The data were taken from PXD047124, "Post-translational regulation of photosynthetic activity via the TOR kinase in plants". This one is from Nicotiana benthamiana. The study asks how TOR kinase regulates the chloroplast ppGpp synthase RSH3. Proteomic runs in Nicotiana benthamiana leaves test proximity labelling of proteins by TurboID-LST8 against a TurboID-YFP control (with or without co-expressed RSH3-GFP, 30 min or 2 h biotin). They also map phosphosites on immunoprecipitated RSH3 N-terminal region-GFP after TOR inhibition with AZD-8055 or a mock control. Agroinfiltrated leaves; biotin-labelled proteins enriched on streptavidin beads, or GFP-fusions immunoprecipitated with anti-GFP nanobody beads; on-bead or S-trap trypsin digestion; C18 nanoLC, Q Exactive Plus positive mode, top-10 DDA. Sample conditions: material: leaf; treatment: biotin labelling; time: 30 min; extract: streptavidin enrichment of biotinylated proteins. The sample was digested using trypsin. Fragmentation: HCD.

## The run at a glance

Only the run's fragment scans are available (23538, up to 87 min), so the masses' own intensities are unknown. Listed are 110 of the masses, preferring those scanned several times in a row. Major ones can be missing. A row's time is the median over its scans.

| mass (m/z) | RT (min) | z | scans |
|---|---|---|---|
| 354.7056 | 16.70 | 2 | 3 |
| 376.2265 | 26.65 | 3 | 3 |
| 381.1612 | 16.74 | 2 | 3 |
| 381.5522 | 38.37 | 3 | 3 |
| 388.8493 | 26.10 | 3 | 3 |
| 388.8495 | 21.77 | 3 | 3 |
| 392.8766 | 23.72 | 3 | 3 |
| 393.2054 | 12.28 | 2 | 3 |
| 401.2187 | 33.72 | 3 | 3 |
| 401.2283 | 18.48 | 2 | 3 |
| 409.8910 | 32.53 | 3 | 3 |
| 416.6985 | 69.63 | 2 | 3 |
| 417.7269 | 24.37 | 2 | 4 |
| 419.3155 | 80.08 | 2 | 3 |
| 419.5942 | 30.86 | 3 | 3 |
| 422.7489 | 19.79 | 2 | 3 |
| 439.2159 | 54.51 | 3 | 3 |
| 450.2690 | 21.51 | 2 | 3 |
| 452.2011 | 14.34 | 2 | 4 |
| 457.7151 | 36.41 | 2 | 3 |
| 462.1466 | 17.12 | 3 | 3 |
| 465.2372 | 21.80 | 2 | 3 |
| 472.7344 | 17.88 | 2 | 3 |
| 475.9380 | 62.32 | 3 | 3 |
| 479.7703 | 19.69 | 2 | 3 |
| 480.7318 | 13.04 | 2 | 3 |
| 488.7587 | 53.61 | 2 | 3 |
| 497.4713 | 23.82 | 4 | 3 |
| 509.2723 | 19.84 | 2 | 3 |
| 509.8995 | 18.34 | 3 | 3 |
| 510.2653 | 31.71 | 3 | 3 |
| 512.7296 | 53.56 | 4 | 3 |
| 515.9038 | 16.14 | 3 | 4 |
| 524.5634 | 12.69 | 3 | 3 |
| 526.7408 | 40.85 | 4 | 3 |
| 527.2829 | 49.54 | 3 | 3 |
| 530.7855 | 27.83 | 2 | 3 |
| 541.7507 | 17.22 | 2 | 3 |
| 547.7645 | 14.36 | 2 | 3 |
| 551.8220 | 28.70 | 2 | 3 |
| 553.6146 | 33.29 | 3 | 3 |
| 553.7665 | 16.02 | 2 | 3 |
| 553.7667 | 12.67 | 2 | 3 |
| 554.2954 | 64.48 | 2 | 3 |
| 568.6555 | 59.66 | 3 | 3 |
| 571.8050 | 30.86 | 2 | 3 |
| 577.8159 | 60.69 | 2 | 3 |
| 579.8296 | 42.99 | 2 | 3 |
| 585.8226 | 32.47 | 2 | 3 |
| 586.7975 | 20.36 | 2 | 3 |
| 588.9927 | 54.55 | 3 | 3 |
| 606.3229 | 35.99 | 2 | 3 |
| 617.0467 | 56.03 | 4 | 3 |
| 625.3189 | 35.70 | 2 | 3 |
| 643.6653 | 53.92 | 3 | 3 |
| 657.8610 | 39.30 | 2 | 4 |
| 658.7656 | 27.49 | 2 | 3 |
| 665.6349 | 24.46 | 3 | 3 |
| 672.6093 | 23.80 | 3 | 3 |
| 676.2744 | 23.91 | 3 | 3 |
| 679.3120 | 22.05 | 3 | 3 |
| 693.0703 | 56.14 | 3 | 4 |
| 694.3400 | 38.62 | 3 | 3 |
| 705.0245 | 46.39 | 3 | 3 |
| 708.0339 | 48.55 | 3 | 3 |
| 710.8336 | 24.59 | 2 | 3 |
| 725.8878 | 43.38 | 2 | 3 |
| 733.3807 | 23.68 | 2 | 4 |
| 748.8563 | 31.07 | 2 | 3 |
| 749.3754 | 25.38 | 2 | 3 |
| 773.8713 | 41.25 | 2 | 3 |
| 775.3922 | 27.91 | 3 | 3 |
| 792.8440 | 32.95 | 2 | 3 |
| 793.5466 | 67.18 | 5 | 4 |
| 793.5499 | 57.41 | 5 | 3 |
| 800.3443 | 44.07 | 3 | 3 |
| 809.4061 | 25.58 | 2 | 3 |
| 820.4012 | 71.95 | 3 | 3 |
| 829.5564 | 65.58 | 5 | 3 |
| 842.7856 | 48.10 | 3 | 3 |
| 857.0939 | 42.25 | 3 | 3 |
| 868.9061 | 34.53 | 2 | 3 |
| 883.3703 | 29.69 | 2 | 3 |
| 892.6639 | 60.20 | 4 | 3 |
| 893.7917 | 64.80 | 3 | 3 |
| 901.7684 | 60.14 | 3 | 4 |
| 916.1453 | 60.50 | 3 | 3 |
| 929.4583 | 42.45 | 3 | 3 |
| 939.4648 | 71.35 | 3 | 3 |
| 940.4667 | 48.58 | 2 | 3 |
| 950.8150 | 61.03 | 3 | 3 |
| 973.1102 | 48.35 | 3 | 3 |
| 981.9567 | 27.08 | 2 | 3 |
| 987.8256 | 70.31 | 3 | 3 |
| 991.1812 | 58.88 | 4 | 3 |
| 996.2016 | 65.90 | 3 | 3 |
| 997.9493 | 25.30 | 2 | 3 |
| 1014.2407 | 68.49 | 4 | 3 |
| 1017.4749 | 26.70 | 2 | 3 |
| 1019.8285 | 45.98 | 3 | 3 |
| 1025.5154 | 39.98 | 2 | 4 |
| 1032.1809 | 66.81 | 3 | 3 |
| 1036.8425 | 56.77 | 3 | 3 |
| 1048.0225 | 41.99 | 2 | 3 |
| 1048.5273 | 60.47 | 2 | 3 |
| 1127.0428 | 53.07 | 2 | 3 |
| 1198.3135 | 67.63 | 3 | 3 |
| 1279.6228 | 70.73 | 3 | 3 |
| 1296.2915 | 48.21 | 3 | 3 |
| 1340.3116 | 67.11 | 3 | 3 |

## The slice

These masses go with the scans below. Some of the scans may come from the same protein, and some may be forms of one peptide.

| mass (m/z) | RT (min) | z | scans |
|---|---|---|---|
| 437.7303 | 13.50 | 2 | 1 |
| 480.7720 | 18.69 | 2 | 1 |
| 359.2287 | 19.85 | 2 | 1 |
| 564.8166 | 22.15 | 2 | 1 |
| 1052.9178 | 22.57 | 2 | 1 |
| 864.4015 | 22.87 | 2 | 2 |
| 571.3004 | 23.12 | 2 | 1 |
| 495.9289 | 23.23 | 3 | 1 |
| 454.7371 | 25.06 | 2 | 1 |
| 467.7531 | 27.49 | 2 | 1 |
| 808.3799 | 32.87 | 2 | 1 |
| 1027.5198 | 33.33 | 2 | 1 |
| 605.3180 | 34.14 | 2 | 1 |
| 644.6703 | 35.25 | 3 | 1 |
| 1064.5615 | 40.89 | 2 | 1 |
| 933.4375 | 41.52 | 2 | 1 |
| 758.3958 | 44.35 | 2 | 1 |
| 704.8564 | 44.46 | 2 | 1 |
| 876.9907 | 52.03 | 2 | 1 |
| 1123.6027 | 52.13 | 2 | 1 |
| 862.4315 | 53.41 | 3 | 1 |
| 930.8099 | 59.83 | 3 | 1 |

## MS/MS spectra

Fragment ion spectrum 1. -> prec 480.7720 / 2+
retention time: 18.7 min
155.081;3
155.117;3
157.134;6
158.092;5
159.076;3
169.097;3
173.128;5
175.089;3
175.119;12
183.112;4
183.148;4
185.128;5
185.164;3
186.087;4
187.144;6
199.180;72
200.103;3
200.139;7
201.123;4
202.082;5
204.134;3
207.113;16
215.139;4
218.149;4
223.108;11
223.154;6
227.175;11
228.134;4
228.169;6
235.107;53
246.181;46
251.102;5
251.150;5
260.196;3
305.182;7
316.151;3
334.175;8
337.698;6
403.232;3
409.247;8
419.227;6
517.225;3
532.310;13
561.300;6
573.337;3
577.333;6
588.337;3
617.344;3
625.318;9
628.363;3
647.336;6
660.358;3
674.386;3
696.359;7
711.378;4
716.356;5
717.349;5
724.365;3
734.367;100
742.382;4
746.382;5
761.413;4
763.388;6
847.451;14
Candidates, best first:
- LISDLNSAK (confident)
Peak annotations:
159.08 → int SA
199.18 → a2
200.14 → y2-H2O
201.12 → y2-NH3
202.08 → int NS
218.15 → y2
227.18 → b2
228.13 → int LN
305.18 → y3
316.15 → int ISD
419.23 → y4
532.31 → y5
647.34 → y6
716.36 → y7-H2O
734.37 → y7
847.45 → y8

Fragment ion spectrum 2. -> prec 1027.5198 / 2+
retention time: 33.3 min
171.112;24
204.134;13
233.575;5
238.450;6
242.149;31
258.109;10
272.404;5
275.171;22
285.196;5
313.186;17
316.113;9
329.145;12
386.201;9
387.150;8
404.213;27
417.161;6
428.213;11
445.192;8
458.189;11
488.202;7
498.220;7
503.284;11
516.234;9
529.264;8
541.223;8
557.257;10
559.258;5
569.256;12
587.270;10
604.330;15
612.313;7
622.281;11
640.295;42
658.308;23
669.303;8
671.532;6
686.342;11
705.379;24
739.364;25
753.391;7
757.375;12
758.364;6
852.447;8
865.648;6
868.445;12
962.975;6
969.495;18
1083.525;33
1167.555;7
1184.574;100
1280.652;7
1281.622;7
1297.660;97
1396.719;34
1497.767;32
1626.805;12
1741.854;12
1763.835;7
Candidates, best first:
- VAAADETVITNTYTTVEAGK (confident)
Peak annotations:
171.11 → b2
204.13 → y2
242.15 → b3
258.11 → int AAD
275.17 → y3
313.19 → b4
316.11 → int ADE
329.15 → int AAAD
386.20 → y4-H2O
387.15 → int AADE
404.21 → y4
417.16 → int ADET
428.21 → b5
445.19 → int DETV
503.28 → y5
529.26 → a6
557.26 → b6
604.33 → y6
640.30 → b7-H2O
658.31 → b7
705.38 → y7
739.36 → b8-H2O
757.38 → b8
852.45 → b9-H2O
868.45 → y8
969.50 → y9
1083.53 → y10
1167.56 → y11-NH3
1184.57 → y11
1280.65 → y12-NH3
1297.66 → y12
1396.72 → y13
1497.77 → y14
1626.81 → y15
1741.85 → y16

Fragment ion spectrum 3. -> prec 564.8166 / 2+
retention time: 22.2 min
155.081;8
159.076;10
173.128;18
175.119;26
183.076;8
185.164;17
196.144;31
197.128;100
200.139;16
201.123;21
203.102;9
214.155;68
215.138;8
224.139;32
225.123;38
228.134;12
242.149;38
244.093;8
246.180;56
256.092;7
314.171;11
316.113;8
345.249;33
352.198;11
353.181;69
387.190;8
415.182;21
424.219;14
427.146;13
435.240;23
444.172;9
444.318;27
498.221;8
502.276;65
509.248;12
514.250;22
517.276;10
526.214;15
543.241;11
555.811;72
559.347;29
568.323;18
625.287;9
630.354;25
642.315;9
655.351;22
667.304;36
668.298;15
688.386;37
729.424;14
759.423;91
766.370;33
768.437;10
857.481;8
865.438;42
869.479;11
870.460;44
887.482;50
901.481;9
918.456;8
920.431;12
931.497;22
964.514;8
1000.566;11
Candidates, best first:
- QLQAEDVVVK (confident)
Peak annotations:
214.16 → a2
224.14 → b2-H2O
225.12 → b2-NH3
242.15 → b2
246.18 → y2
314.17 → int DVV
316.11 → int AED
345.25 → y3
352.20 → b3-H2O
353.18 → b3-NH3
415.18 → int AEDV
424.22 → b4-NH3
435.24 → y8-H2O++
444.17 → int QAED
444.32 → y4
555.81 → prec-H2O++
559.35 → y5
667.30 → b6-H2O
688.39 → y6
759.42 → y7
766.37 → b7-H2O
865.44 → b8-H2O
869.48 → y8-H2O
870.46 → y8-NH3
887.48 → y8
964.51 → b9-H2O
1000.57 → y9

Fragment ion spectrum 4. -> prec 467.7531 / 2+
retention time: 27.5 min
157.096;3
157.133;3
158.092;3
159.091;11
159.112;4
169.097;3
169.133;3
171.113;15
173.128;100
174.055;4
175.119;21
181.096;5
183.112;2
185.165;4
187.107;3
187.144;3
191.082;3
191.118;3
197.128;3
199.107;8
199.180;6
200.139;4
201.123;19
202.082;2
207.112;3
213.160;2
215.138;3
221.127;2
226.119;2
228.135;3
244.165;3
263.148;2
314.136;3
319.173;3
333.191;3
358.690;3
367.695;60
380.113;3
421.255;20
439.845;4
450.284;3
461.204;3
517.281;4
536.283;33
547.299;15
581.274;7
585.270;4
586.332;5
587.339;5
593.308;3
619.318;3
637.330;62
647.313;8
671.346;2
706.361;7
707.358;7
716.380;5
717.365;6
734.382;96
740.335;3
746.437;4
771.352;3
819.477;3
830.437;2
Candidates, best first:
- SLPTDFVR (confident)
Peak annotations:
158.09 → y1-NH3
171.11 → int PT-CO
173.13 → a2
175.12 → y1
181.10 → int PT-H2O
183.11 → b2-H2O
199.11 → int PT
201.12 → b2
314.14 → int PTD
358.69 → y6-H2O++
367.70 → y6++
421.26 → y3
461.20 → int PTDF
536.28 → y4
619.32 → y5-H2O
637.33 → y5
734.38 → y6
830.44 → y7-NH3

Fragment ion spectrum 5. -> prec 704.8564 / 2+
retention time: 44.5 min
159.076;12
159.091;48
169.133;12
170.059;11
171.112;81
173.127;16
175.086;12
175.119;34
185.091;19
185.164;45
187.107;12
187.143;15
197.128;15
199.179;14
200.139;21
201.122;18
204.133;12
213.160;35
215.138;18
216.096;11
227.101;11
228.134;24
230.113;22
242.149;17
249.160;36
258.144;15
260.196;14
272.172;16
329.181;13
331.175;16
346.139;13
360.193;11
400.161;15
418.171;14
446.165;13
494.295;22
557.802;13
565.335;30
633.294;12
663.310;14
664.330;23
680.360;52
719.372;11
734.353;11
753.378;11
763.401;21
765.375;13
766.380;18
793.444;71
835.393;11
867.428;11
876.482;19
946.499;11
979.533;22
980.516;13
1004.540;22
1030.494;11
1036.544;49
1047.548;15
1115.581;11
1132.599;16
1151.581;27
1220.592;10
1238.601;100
Candidates, best first:
- AVSDGWLDASFLK (confident)
Peak annotations:
159.09 → immonium W
171.11 → b2
258.14 → b3
260.20 → y2
446.17 → int SDGW
494.30 → y4
565.34 → y5
680.36 → y6
793.44 → y7
1036.54 → y9
1151.58 → y10
1220.59 → y11-H2O
1238.60 → y11

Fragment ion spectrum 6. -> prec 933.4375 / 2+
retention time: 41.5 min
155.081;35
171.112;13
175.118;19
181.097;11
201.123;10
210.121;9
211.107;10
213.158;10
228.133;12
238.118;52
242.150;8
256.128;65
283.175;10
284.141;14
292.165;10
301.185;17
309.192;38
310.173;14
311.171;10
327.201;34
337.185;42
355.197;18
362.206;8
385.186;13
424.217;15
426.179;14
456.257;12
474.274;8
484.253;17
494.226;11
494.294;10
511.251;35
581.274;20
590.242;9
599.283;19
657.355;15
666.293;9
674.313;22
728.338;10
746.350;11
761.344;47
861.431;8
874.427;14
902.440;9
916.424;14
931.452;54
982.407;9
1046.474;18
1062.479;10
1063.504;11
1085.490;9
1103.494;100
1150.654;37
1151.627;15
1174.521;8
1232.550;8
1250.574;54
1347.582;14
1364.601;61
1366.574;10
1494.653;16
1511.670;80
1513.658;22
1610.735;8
Candidates, best first:
- GPTVFNFGDGLSYSNYK (confident)
Peak annotations:
155.08 → b2
171.11 → int GL
201.12 → int TV
228.13 → a3
238.12 → b3-H2O
256.13 → b3
292.17 → y2-H2O
310.17 → y2
327.20 → a4
337.19 → b4-H2O
355.20 → b4
424.22 → y3
484.25 → b5-H2O
494.23 → y4-NH3
511.25 → y4
599.28 → b6-NH3
674.31 → y5
746.35 → b7-NH3
761.34 → y6
874.43 → y7
931.45 → y8
1046.47 → y9
1085.49 → y10-H2O
1103.49 → y10
1232.55 → y11-H2O
1250.57 → y11
1347.58 → y12-NH3
1364.60 → y12
1494.65 → y13-NH3
1511.67 → y13
1610.74 → y14

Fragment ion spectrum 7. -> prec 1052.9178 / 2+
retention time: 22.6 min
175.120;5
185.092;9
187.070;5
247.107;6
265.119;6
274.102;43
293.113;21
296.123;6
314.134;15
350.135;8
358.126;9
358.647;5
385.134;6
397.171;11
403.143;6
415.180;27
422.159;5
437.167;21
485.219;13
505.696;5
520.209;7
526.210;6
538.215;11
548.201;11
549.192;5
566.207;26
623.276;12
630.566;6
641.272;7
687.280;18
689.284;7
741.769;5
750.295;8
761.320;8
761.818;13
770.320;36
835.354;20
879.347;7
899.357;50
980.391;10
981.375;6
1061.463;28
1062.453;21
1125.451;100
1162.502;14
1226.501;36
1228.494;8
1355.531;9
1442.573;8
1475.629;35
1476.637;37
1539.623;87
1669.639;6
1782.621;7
Candidates, best first:
- SGEYEPSETPEPDSDYM[Oxidation]R (confident)
Peak annotations:
175.12 → y1
185.09 → int PS
187.07 → int GE
265.12 → int EY-CO
274.10 → b3
293.11 → int EY
296.12 → int EPS-H2O
314.13 → int EPS
350.14 → int GEY
415.18 → int PSET
422.16 → int EYE
437.17 → b4
485.22 → y3
538.22 → a5
548.20 → b5-H2O
566.21 → b5
623.28 → y5-CH4SO
687.28 → y5
750.30 → b7
761.32 → y13-H2O++
761.82 → y13-NH3++
770.32 → y13++
835.35 → y7-CH4SO
879.35 → b8
899.36 → y7
980.39 → b9
1125.45 → y9
1162.50 → y10-CH4SO
1226.50 → y10
1355.53 → y11
1442.57 → y12
1475.63 → y13-CH4SO
1476.64 → y13-CH4SO M+1
1539.62 → y13

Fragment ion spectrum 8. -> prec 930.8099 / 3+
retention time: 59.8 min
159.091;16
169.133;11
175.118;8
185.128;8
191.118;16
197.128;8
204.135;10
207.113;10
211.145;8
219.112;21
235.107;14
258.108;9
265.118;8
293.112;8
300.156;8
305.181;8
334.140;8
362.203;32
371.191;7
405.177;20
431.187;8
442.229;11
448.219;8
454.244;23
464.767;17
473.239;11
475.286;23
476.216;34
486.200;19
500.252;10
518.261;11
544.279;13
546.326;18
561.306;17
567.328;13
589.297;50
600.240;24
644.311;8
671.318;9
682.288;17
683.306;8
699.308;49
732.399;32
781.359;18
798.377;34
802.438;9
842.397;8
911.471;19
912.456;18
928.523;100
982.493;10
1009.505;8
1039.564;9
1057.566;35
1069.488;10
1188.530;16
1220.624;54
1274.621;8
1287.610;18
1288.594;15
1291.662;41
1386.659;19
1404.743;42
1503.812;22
Candidates, best first:
- AFADALPSWDNVVIAYEPVWAIGTGK (confident)
Peak annotations:
159.09 → immonium W
169.13 → int PV-CO
185.13 → int AL
191.12 → a2
197.13 → int PV
204.14 → y2
207.11 → int AY-CO
211.15 → int LP
219.11 → b2
235.11 → int AY
258.11 → int ADA
265.12 → int YE-CO
293.11 → int YE
300.16 → int DAL
305.18 → y3
334.14 → int FAD
362.20 → y4
371.19 → int ADAL
405.18 → b4
448.22 → a5
454.24 → int PVWA
464.77 → y9++
475.29 → y5
476.22 → b5
486.20 → int PSWD
546.33 → y6
567.33 → int PVWAI
589.30 → b6
600.24 → int PSWDN
699.31 → int PSWDNV
732.40 → y7
928.52 → y9
1009.51 → y18++
1039.56 → y10-H2O
1057.57 → y10
1188.53 → b11
1220.62 → y11
1274.62 → y12-NH3
1287.61 → b12
1291.66 → y12
1386.66 → b13
1404.74 → y13
1503.81 → y14

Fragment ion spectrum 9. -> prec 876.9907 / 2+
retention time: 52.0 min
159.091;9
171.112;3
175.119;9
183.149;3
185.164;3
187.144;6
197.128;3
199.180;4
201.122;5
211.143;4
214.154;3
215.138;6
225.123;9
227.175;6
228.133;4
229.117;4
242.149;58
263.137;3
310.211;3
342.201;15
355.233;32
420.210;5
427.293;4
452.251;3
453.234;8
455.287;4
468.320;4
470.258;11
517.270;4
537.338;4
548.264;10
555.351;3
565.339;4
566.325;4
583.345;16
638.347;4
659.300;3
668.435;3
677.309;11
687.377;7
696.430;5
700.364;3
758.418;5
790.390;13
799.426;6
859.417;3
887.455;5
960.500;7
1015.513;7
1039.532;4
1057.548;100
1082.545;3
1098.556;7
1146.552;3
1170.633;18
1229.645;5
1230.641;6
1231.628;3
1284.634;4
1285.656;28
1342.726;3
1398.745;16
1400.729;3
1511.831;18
Candidates, best first:
- IQLLDLPGIIEGASEGK (confident)
Peak annotations:
171.11 → int GI
183.15 → int LP-CO
199.18 → int LL-CO
201.12 → int LD-CO
211.14 → int LP
214.15 → a2
225.12 → b2-NH3
227.18 → int LL
229.12 → int LD
242.15 → b2
342.20 → int LLD
355.23 → b3
420.21 → y4
455.29 → int LLDL
468.32 → b4
470.26 → int QLLD
548.26 → y6
555.35 → a5
565.34 → b5-H2O
566.33 → b5-NH3
583.35 → b5
659.30 → y7-H2O
668.44 → a6
677.31 → y7
696.43 → b6
790.39 → y8
960.50 → y10
1039.53 → y11-H2O
1057.55 → y11
1170.63 → y12
1285.66 → y13
1398.75 → y14
1511.83 → y15

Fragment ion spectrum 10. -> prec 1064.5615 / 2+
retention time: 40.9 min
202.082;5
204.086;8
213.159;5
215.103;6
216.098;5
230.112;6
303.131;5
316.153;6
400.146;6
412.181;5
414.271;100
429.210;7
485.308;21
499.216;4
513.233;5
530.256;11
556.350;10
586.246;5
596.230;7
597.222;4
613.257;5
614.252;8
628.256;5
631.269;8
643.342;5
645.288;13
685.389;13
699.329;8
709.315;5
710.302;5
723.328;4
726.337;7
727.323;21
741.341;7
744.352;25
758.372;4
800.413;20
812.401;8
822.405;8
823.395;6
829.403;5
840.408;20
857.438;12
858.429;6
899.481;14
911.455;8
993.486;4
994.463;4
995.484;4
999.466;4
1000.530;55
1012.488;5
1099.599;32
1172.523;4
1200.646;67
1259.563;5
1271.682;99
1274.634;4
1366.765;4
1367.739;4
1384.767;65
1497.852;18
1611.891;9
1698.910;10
Candidates, best first:
- VDTNSNLLATVTVDEAAPGLK (confident)
Peak annotations:
202.08 → int NS
215.10 → b2
216.10 → int TN
303.13 → int TNS
316.15 → b3
412.18 → b4-H2O
414.27 → y4
429.21 → int NSNL
485.31 → y5
499.22 → b5-H2O
556.35 → y6
613.26 → b6-H2O
631.27 → b6
685.39 → y7
726.34 → b7-H2O
727.32 → b7-NH3
744.35 → b7
800.41 → y8
840.41 → b8-NH3
857.44 → b8
899.48 → y9
1000.53 → y10
1012.49 → b10-NH3
1099.60 → y11
1200.65 → y12
1271.68 → y13
1366.77 → y14-H2O
1367.74 → y14-NH3
1384.77 → y14
1497.85 → y15
1611.89 → y16

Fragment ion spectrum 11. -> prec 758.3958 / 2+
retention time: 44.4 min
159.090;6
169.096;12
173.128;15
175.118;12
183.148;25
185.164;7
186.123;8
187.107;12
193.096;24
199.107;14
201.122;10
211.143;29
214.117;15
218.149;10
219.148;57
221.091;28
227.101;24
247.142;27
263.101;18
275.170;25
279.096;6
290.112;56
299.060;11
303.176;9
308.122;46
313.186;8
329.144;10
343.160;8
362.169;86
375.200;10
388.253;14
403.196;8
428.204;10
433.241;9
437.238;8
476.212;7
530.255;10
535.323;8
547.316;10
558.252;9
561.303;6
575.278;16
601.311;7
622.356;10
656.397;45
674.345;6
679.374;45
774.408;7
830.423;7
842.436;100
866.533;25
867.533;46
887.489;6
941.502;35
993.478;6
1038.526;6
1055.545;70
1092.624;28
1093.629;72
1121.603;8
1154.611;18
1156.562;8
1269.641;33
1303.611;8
Candidates, best first:
- VFDVNVYGSFLGAK (confident)
Peak annotations:
186.12 → int VN-CO
193.10 → int YG-CO
201.12 → y2-NH3
214.12 → int VN
218.15 → y2
219.15 → a2
221.09 → int YG
247.14 → b2
263.10 → int FD
275.17 → y3
290.11 → int YGS-H2O
308.12 → int YGS
313.19 → int VNV
329.14 → int DVN
362.17 → b3
388.25 → y4
476.21 → int FDVN
535.32 → y5
558.25 → b5-NH3
575.28 → b5
622.36 → y6
674.35 → b6
679.37 → y7
842.44 → y8
941.50 → y9
1038.53 → y10-NH3
1055.55 → y10
1154.61 → y11
1269.64 → y12

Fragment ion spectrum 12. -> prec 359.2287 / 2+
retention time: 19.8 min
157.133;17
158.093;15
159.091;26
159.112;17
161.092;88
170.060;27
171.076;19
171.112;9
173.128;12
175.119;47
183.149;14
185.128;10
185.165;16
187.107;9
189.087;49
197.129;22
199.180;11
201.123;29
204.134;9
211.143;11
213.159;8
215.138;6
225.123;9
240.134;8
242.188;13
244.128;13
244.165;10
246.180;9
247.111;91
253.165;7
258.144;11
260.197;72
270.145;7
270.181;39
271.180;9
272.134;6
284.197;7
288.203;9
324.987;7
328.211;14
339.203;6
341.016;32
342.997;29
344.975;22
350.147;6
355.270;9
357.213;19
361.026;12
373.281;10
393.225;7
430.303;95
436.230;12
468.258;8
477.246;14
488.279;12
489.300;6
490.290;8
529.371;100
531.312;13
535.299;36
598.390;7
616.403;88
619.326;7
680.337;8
Candidates, best first:
- TSVGLLK (confident)
Peak annotations:
161.09 → a2
171.08 → b2-H2O
189.09 → b2
242.19 → y2-H2O
244.13 → int SVG
260.20 → y2
270.15 → b3-H2O
270.18 → int VGL
284.20 → int GLL
355.27 → y3-H2O
357.21 → int SVGL
373.28 → y3
430.30 → y4
529.37 → y5
598.39 → y6-H2O
616.40 → y6

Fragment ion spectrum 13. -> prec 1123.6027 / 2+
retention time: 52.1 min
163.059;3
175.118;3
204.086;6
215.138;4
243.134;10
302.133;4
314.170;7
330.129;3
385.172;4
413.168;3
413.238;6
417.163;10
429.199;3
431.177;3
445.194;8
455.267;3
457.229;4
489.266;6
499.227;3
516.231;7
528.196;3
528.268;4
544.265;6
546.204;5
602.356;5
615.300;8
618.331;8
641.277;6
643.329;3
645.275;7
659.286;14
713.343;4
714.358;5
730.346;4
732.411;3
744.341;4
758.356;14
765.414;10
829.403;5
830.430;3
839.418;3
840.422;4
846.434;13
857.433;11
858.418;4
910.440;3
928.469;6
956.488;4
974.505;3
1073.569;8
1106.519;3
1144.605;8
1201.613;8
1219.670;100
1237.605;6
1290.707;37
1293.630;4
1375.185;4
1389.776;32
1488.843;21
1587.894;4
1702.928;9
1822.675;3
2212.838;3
Candidates, best first:
- LESDVDVVVAPPFLYIDQVK (confident)
Peak annotations:
215.14 → a2
243.13 → b2
302.13 → int SDV
314.17 → int VDV
330.13 → int DVD
413.24 → int VDVV
417.16 → int SDVD
429.20 → int DVDV
431.18 → int ESDV
445.19 → b4
455.27 → int PPFL
489.27 → y4
544.27 → b5
602.36 → y5
618.33 → int PPFLY
641.28 → b6-H2O
659.29 → b6
758.36 → b7
765.41 → y6
839.42 → b8-H2O
857.43 → b8
956.49 → b9
1219.67 → y10
1290.71 → y11
1389.78 → y12
1488.84 → y13
1587.89 → y14
1702.93 → y15

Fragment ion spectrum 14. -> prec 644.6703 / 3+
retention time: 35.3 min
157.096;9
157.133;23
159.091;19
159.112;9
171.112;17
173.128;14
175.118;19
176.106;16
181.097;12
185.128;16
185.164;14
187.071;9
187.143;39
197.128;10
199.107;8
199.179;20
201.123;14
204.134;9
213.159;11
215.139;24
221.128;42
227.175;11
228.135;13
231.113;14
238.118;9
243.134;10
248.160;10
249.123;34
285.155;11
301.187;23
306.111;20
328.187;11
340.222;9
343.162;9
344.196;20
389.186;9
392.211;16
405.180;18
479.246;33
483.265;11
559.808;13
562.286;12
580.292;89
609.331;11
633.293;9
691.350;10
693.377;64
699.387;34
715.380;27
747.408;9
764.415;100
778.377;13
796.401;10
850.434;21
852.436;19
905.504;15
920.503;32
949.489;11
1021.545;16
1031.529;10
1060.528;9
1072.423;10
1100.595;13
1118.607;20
Candidates, best first:
- FTITTYSPTGVAITSSGTK (confident)
Peak annotations:
157.10 → int GV
157.13 → int AI-CO
171.11 → int VA
181.10 → int PT-H2O
185.13 → int AI
187.14 → int TI-CO
197.13 → int TI-H2O
199.11 → int PT
215.14 → int TI
221.13 → a2
228.14 → int GVA
231.11 → b2-H2O
248.16 → y2
249.12 → b2
343.16 → int SPTG
344.20 → b3-H2O
392.21 → y4
479.25 → y5
559.81 → y12++
562.29 → y6-H2O
580.29 → y6
693.38 → y7
764.42 → y8
920.50 → y10
1021.55 → y11
1100.60 → y12-H2O
1118.61 → y12

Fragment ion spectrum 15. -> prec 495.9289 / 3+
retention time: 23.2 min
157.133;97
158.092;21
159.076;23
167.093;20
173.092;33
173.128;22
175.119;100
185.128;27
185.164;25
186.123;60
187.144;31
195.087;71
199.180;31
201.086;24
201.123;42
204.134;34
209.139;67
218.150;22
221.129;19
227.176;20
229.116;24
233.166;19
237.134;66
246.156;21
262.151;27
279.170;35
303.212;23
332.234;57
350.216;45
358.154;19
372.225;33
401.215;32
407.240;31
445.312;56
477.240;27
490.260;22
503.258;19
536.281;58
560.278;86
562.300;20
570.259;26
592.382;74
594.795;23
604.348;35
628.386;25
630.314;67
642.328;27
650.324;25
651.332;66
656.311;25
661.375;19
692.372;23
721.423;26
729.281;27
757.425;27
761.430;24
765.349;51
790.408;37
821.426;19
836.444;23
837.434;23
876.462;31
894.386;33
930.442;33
Candidates, best first:
- HVIGENDEFIGKK (confident)
Peak annotations:
209.14 → a2
237.13 → b2
350.22 → b3
407.24 → b4
445.31 → y4
536.28 → b5
592.38 → y5
650.32 → b6
721.42 → y6
765.35 → b7
836.44 → y7
894.39 → b8

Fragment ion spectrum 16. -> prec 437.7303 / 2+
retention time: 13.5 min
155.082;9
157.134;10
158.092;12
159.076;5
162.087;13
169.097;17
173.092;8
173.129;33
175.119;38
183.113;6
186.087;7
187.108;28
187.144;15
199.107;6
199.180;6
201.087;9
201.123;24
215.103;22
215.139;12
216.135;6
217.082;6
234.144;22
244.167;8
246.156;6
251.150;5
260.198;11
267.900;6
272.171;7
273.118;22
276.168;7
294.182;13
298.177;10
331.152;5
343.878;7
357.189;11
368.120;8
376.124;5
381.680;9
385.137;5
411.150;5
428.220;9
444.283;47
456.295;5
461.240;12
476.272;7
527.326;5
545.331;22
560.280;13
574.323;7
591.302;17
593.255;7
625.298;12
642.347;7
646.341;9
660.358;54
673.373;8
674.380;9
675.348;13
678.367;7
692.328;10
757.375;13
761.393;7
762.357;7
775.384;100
Candidates, best first:
- VDDTPISK (confident)
Peak annotations:
187.11 → a2
215.10 → b2
216.14 → y2-H2O
234.14 → y2
298.18 → int PIS
444.28 → y4
545.33 → y5
642.35 → y6-H2O
660.36 → y6
757.38 → y7-H2O
775.38 → y7

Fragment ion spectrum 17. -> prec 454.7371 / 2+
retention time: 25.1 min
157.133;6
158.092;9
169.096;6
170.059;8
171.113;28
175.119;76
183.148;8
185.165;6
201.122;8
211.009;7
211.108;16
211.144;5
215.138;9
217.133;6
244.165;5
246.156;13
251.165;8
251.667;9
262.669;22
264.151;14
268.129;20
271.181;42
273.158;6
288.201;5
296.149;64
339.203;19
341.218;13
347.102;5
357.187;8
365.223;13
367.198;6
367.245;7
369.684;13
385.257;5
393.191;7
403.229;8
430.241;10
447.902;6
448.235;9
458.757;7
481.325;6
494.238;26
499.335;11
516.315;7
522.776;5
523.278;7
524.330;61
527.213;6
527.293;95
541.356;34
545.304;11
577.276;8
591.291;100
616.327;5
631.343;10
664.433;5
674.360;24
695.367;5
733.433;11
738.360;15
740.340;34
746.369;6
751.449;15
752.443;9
Candidates, best first:
- GLFPTM[Oxidation]AR (confident)
Peak annotations:
158.09 → y1-NH3
171.11 → b2
175.12 → y1
246.16 → y2
264.15 → y5-CH4SO++
296.15 → y5++
369.68 → y6++
393.19 → y3
430.24 → y4-CH4SO
494.24 → y4
527.29 → y5-CH4SO
591.29 → y5
674.36 → y6-CH4SO
738.36 → y6

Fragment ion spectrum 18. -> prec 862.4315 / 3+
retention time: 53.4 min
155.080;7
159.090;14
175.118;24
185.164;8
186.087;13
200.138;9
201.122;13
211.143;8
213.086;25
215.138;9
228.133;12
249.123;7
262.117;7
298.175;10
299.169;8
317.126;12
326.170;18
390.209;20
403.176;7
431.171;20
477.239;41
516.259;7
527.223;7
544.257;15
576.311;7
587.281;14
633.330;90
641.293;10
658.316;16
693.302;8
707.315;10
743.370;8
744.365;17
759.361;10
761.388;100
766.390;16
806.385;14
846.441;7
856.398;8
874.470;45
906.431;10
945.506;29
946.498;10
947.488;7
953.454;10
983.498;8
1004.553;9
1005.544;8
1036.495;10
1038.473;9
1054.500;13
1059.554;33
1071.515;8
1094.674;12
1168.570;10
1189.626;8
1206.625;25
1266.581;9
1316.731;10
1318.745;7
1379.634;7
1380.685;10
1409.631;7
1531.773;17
Candidates, best first:
- INC[Carbamidomethyl]GVYVFTPDIFNAIQGVSSQR (confident)
Peak annotations:
175.12 → y1
186.09 → int NA
200.14 → a2
213.09 → int PD
228.13 → b2
249.12 → int FT
262.12 → int FN
299.17 → int NAI
317.13 → int C[Carbamidomethyl]GV
326.17 → int PDI
390.21 → y3
431.17 → int NC[Carbamidomethyl]GV
477.24 → y4
516.26 → a5
527.22 → b5-NH3
544.26 → b5
576.31 → y5
587.28 → int PDIFN
633.33 → y6
658.32 → int PDIFNA
707.32 → b6
743.37 → y7-H2O
744.37 → y7-NH3
761.39 → y7
766.39 → y14++
806.39 → b7
874.47 → y8
945.51 → y9
953.45 → b8
1036.50 → b9-H2O
1054.50 → b9
1059.55 → y10
1206.63 → y11
1266.58 → b11
1531.77 → y14

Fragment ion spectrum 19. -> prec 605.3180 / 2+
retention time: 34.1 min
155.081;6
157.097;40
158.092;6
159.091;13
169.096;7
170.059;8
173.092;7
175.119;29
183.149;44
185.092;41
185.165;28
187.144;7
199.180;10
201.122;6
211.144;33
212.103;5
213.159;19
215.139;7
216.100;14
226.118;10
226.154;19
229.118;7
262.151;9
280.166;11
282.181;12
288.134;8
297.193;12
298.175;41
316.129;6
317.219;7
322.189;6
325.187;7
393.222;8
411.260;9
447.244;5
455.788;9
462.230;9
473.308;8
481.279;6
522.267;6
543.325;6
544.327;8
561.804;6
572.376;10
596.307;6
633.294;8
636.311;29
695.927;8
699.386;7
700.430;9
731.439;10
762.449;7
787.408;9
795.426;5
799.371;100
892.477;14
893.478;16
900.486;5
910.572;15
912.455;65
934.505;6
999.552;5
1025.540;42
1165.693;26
Candidates, best first:
- SPLLYNEAFR (confident)
Peak annotations:
157.10 → a2
158.09 → y1-NH3
175.12 → y1
183.15 → int PL-CO
185.09 → b2
211.14 → int PL
280.17 → b3-H2O
298.18 → b3
322.19 → y2
393.22 → y3
411.26 → b4
522.27 → y4
561.80 → y9++
596.31 → prec-H2O++
636.31 → y5
799.37 → y6
912.46 → y7
1025.54 → y8

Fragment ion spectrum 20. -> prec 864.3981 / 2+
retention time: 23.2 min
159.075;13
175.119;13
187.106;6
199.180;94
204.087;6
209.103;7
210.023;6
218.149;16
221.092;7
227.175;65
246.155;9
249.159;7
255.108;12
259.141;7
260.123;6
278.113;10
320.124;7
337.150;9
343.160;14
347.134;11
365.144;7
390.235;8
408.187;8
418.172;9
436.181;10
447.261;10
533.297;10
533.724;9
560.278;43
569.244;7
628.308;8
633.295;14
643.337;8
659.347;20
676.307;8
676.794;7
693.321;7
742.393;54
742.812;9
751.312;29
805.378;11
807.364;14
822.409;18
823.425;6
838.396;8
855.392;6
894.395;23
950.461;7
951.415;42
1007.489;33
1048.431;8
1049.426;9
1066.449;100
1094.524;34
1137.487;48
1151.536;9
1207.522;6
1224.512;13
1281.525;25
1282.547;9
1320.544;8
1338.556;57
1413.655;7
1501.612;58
Candidates, best first:
- IIYGGSAN[Deamidated]GSNC[Carbamidomethyl]SDLAK (confident)
Peak annotations:
159.08 → int SA
199.18 → a2
218.15 → y2
221.09 → int YG
227.18 → b2
278.11 → int YGG
365.14 → int YGGS
390.24 → b3
447.26 → b4
533.30 → y5
533.72 → y10++
569.24 → y11++
693.32 → y6
751.31 → y15++
807.36 → y7
855.39 → prec-H2O++
894.40 → y8
951.42 → y9
1048.43 → y10-H2O
1049.43 → y10-NH3
1066.45 → y10
1137.49 → y11
1224.51 → y12
1281.53 → y13
1282.55 → b13
1320.54 → y14-H2O
1338.56 → y14
1501.61 → y15

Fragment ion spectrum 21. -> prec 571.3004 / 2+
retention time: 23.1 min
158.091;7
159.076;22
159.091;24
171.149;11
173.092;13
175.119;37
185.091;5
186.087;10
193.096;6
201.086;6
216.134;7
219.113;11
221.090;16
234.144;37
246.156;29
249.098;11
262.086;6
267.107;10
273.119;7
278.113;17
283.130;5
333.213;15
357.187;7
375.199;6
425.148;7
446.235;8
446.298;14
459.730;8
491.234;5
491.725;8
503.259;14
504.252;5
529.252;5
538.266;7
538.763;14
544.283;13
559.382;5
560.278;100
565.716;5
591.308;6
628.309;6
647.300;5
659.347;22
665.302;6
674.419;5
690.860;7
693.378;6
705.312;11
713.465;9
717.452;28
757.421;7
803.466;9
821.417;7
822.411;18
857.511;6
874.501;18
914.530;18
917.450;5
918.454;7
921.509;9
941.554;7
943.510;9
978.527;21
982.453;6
Candidates, best first:
- YGGM[Oxidation]GTILVSK (confident)
Peak annotations:
193.10 → a2
216.13 → y2-H2O
221.09 → b2
234.14 → y2
262.09 → int GGM[Oxidation]
278.11 → b3
333.21 → y3
425.15 → b4
446.30 → y4
559.38 → y5
717.45 → y7
857.51 → y9-CH4SO
914.53 → y10-CH4SO
921.51 → y9
978.53 → y10

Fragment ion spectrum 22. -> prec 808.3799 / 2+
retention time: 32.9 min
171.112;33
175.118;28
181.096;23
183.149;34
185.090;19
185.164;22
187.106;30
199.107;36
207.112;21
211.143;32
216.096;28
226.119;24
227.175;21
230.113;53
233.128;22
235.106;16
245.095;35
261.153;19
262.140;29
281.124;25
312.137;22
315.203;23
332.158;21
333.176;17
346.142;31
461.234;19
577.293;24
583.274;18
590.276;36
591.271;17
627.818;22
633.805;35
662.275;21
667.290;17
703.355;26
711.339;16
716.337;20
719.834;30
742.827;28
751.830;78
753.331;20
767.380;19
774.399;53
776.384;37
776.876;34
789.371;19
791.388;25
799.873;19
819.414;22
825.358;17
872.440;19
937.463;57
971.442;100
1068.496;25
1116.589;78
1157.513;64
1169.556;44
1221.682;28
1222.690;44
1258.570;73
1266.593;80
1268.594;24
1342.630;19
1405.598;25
Candidates, best first:
- LPM[Oxidation]TWYPQSYADK (fairly confident)
Peak annotations:
183.15 → a2
211.14 → b2
262.14 → y2
333.18 → y3
346.14 → int PM[Oxidation]T
583.27 → y5
662.28 → int PQSYAD
711.34 → y6
719.83 → y12-CH4SO++
742.83 → y12-H2O++
751.83 → y12++
799.87 → prec-NH3++
971.44 → y8
1157.51 → y9
1258.57 → y10
1405.60 → y11
Probably mixed in: VSYPTMYAIEAENK (2+), giving b2 187.11, y2 261.15, y4 461.23, y5 590.28, y6 703.36, y7 774.40, y8 937.46, y9 1068.50, y11 1266.59

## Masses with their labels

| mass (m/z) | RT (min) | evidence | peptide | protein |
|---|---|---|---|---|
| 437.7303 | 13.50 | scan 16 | VDDTPISK | Bifunctional 3-dehydroquinate dehydratase/shikimate dehydrogenase, chloroplastic-like isoform X1 (A0AC58TSP0) |
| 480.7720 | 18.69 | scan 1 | LISDLNSAK | a variant or close relative of Triosephosphate isomerase, chloroplastic-like (A0A1U7XMB3) |
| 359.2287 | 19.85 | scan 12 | TSVGLLK | PLD1 |
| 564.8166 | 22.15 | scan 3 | QLQAEDVVVK | Small ribosomal subunit protein bS1c (A0A1U7YJQ4) |
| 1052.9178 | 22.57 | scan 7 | SGEYEPSETPEPDSDYM[Oxidation]R | a variant or close relative of PLD1 |
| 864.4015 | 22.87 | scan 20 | IIYGGSAN[Deamidated]GSNC[Carbamidomethyl]SDLAK | a variant or close relative of Triosephosphate isomerase, chloroplastic-like (A0A1U7XMB3) |
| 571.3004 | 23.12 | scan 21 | YGGM[Oxidation]GTILVSK | Mannose-1-phosphate guanyltransferase alpha-B (A0A1S3Y7B8) |
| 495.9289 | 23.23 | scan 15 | HVIGENDEFIGKK | Triosephosphate isomerase, chloroplastic-like (A0A1U7XMB3) |
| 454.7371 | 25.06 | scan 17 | GLFPTM[Oxidation]AR | Mitochondrial carnitine/acylcarnitine carrier-like protein (A0A1U7VAA3) |
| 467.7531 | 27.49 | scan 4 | SLPTDFVR | Mannose-1-phosphate guanyltransferase alpha-B (A0A1S3Y7B8) |
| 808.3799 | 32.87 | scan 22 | LPM[Oxidation]TWYPQSYADK | Beta-xylosidase/alpha-L-arabinofuranosidase 2-like (A0A1U7VL11) |
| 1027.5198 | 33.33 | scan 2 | VAAADETVITNTYTTVEAGK | Patellin-3-like (A0A1U7W6C0) |
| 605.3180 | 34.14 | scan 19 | SPLLYNEAFR | Bifunctional 3-dehydroquinate dehydratase/shikimate dehydrogenase, chloroplastic-like isoform X1 (A0AC58TSP0) |
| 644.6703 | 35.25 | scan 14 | FTITTYSPTGVAITSSGTK | Voltage-dependent anion-selective channel protein (A0A1U7YI13) |
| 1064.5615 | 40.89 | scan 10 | VDTNSNLLATVTVDEAAPGLK | a variant or close relative of Voltage-dependent anion-selective channel protein (A0A1U7YI13) |
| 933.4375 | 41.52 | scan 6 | GPTVFNFGDGLSYSNYK | Beta-xylosidase/alpha-L-arabinofuranosidase 2-like (A0A1U7VL11) |
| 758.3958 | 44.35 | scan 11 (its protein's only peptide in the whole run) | VFDVNVYGSFLGAK | Secoisolariciresinol dehydrogenase-like (A0A1U7W1Q3) (rests on one peptide) |
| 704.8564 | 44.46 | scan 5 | AVSDGWLDASFLK | Uncharacterized protein LOC104238430 (A0A1U7XVU5) |
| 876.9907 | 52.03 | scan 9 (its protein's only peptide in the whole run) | IQLLDLPGIIEGASEGK | Developmentally-regulated G-protein 2 (A0A1U7WXK6) (rests on one peptide) |
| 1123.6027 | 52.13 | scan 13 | LESDVDVVVAPPFLYIDQVK | Triosephosphate isomerase, chloroplastic-like (A0A1U7XMB3) |
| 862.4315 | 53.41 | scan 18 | INC[Carbamidomethyl]GVYVFTPDIFNAIQGVSSQR | Mannose-1-phosphate guanyltransferase alpha-B (A0A1S3Y7B8) |
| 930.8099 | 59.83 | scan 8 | AFADALPSWDNVVIAYEPVWAIGTGK | Triosephosphate isomerase, chloroplastic-like (A0A1U7XMB3) |

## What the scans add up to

- Scans 1, 8, 13, 15 and 20: 5 peptides of Triosephosphate isomerase, chloroplastic-like (LOC104235952, A0A1U7XMB3, Nicotiana sylvestris) or of its close relatives.
- Scans 4, 18 and 21: 3 peptides of Mannose-1-phosphate guanyltransferase alpha-B (LOC107773227, A0A1S3Y7B8, Nicotiana tabacum). These scans cover residues 138-148, 184-206 and 227-234 of its 415 residues.
- Scans 6 and 22: 2 peptides of Beta-xylosidase/alpha-L-arabinofuranosidase 2-like (LOC104214542, A0A1U7VL11, Nicotiana sylvestris). These scans cover residues 592-604 and 630-646 of its 779 residues.
- Scans 7 and 12: 2 peptides of Phospholipase D alpha 1 (PLD1, P93400, Nicotiana tabacum) or of its close relatives.
- Scans 10 and 14: 2 peptides of Voltage-dependent anion-selective channel protein (LOC104245035, A0A1U7YI13, Nicotiana sylvestris) or of its close relatives.
- Scans 16 and 19: 2 peptides of Bifunctional 3-dehydroquinate dehydratase/shikimate dehydrogenase, chloroplastic-like isoform X1 (LOC107767464, A0AC58TSP0, Nicotiana tabacum). These scans cover residues 289-298 and 475-482 of its 549 residues.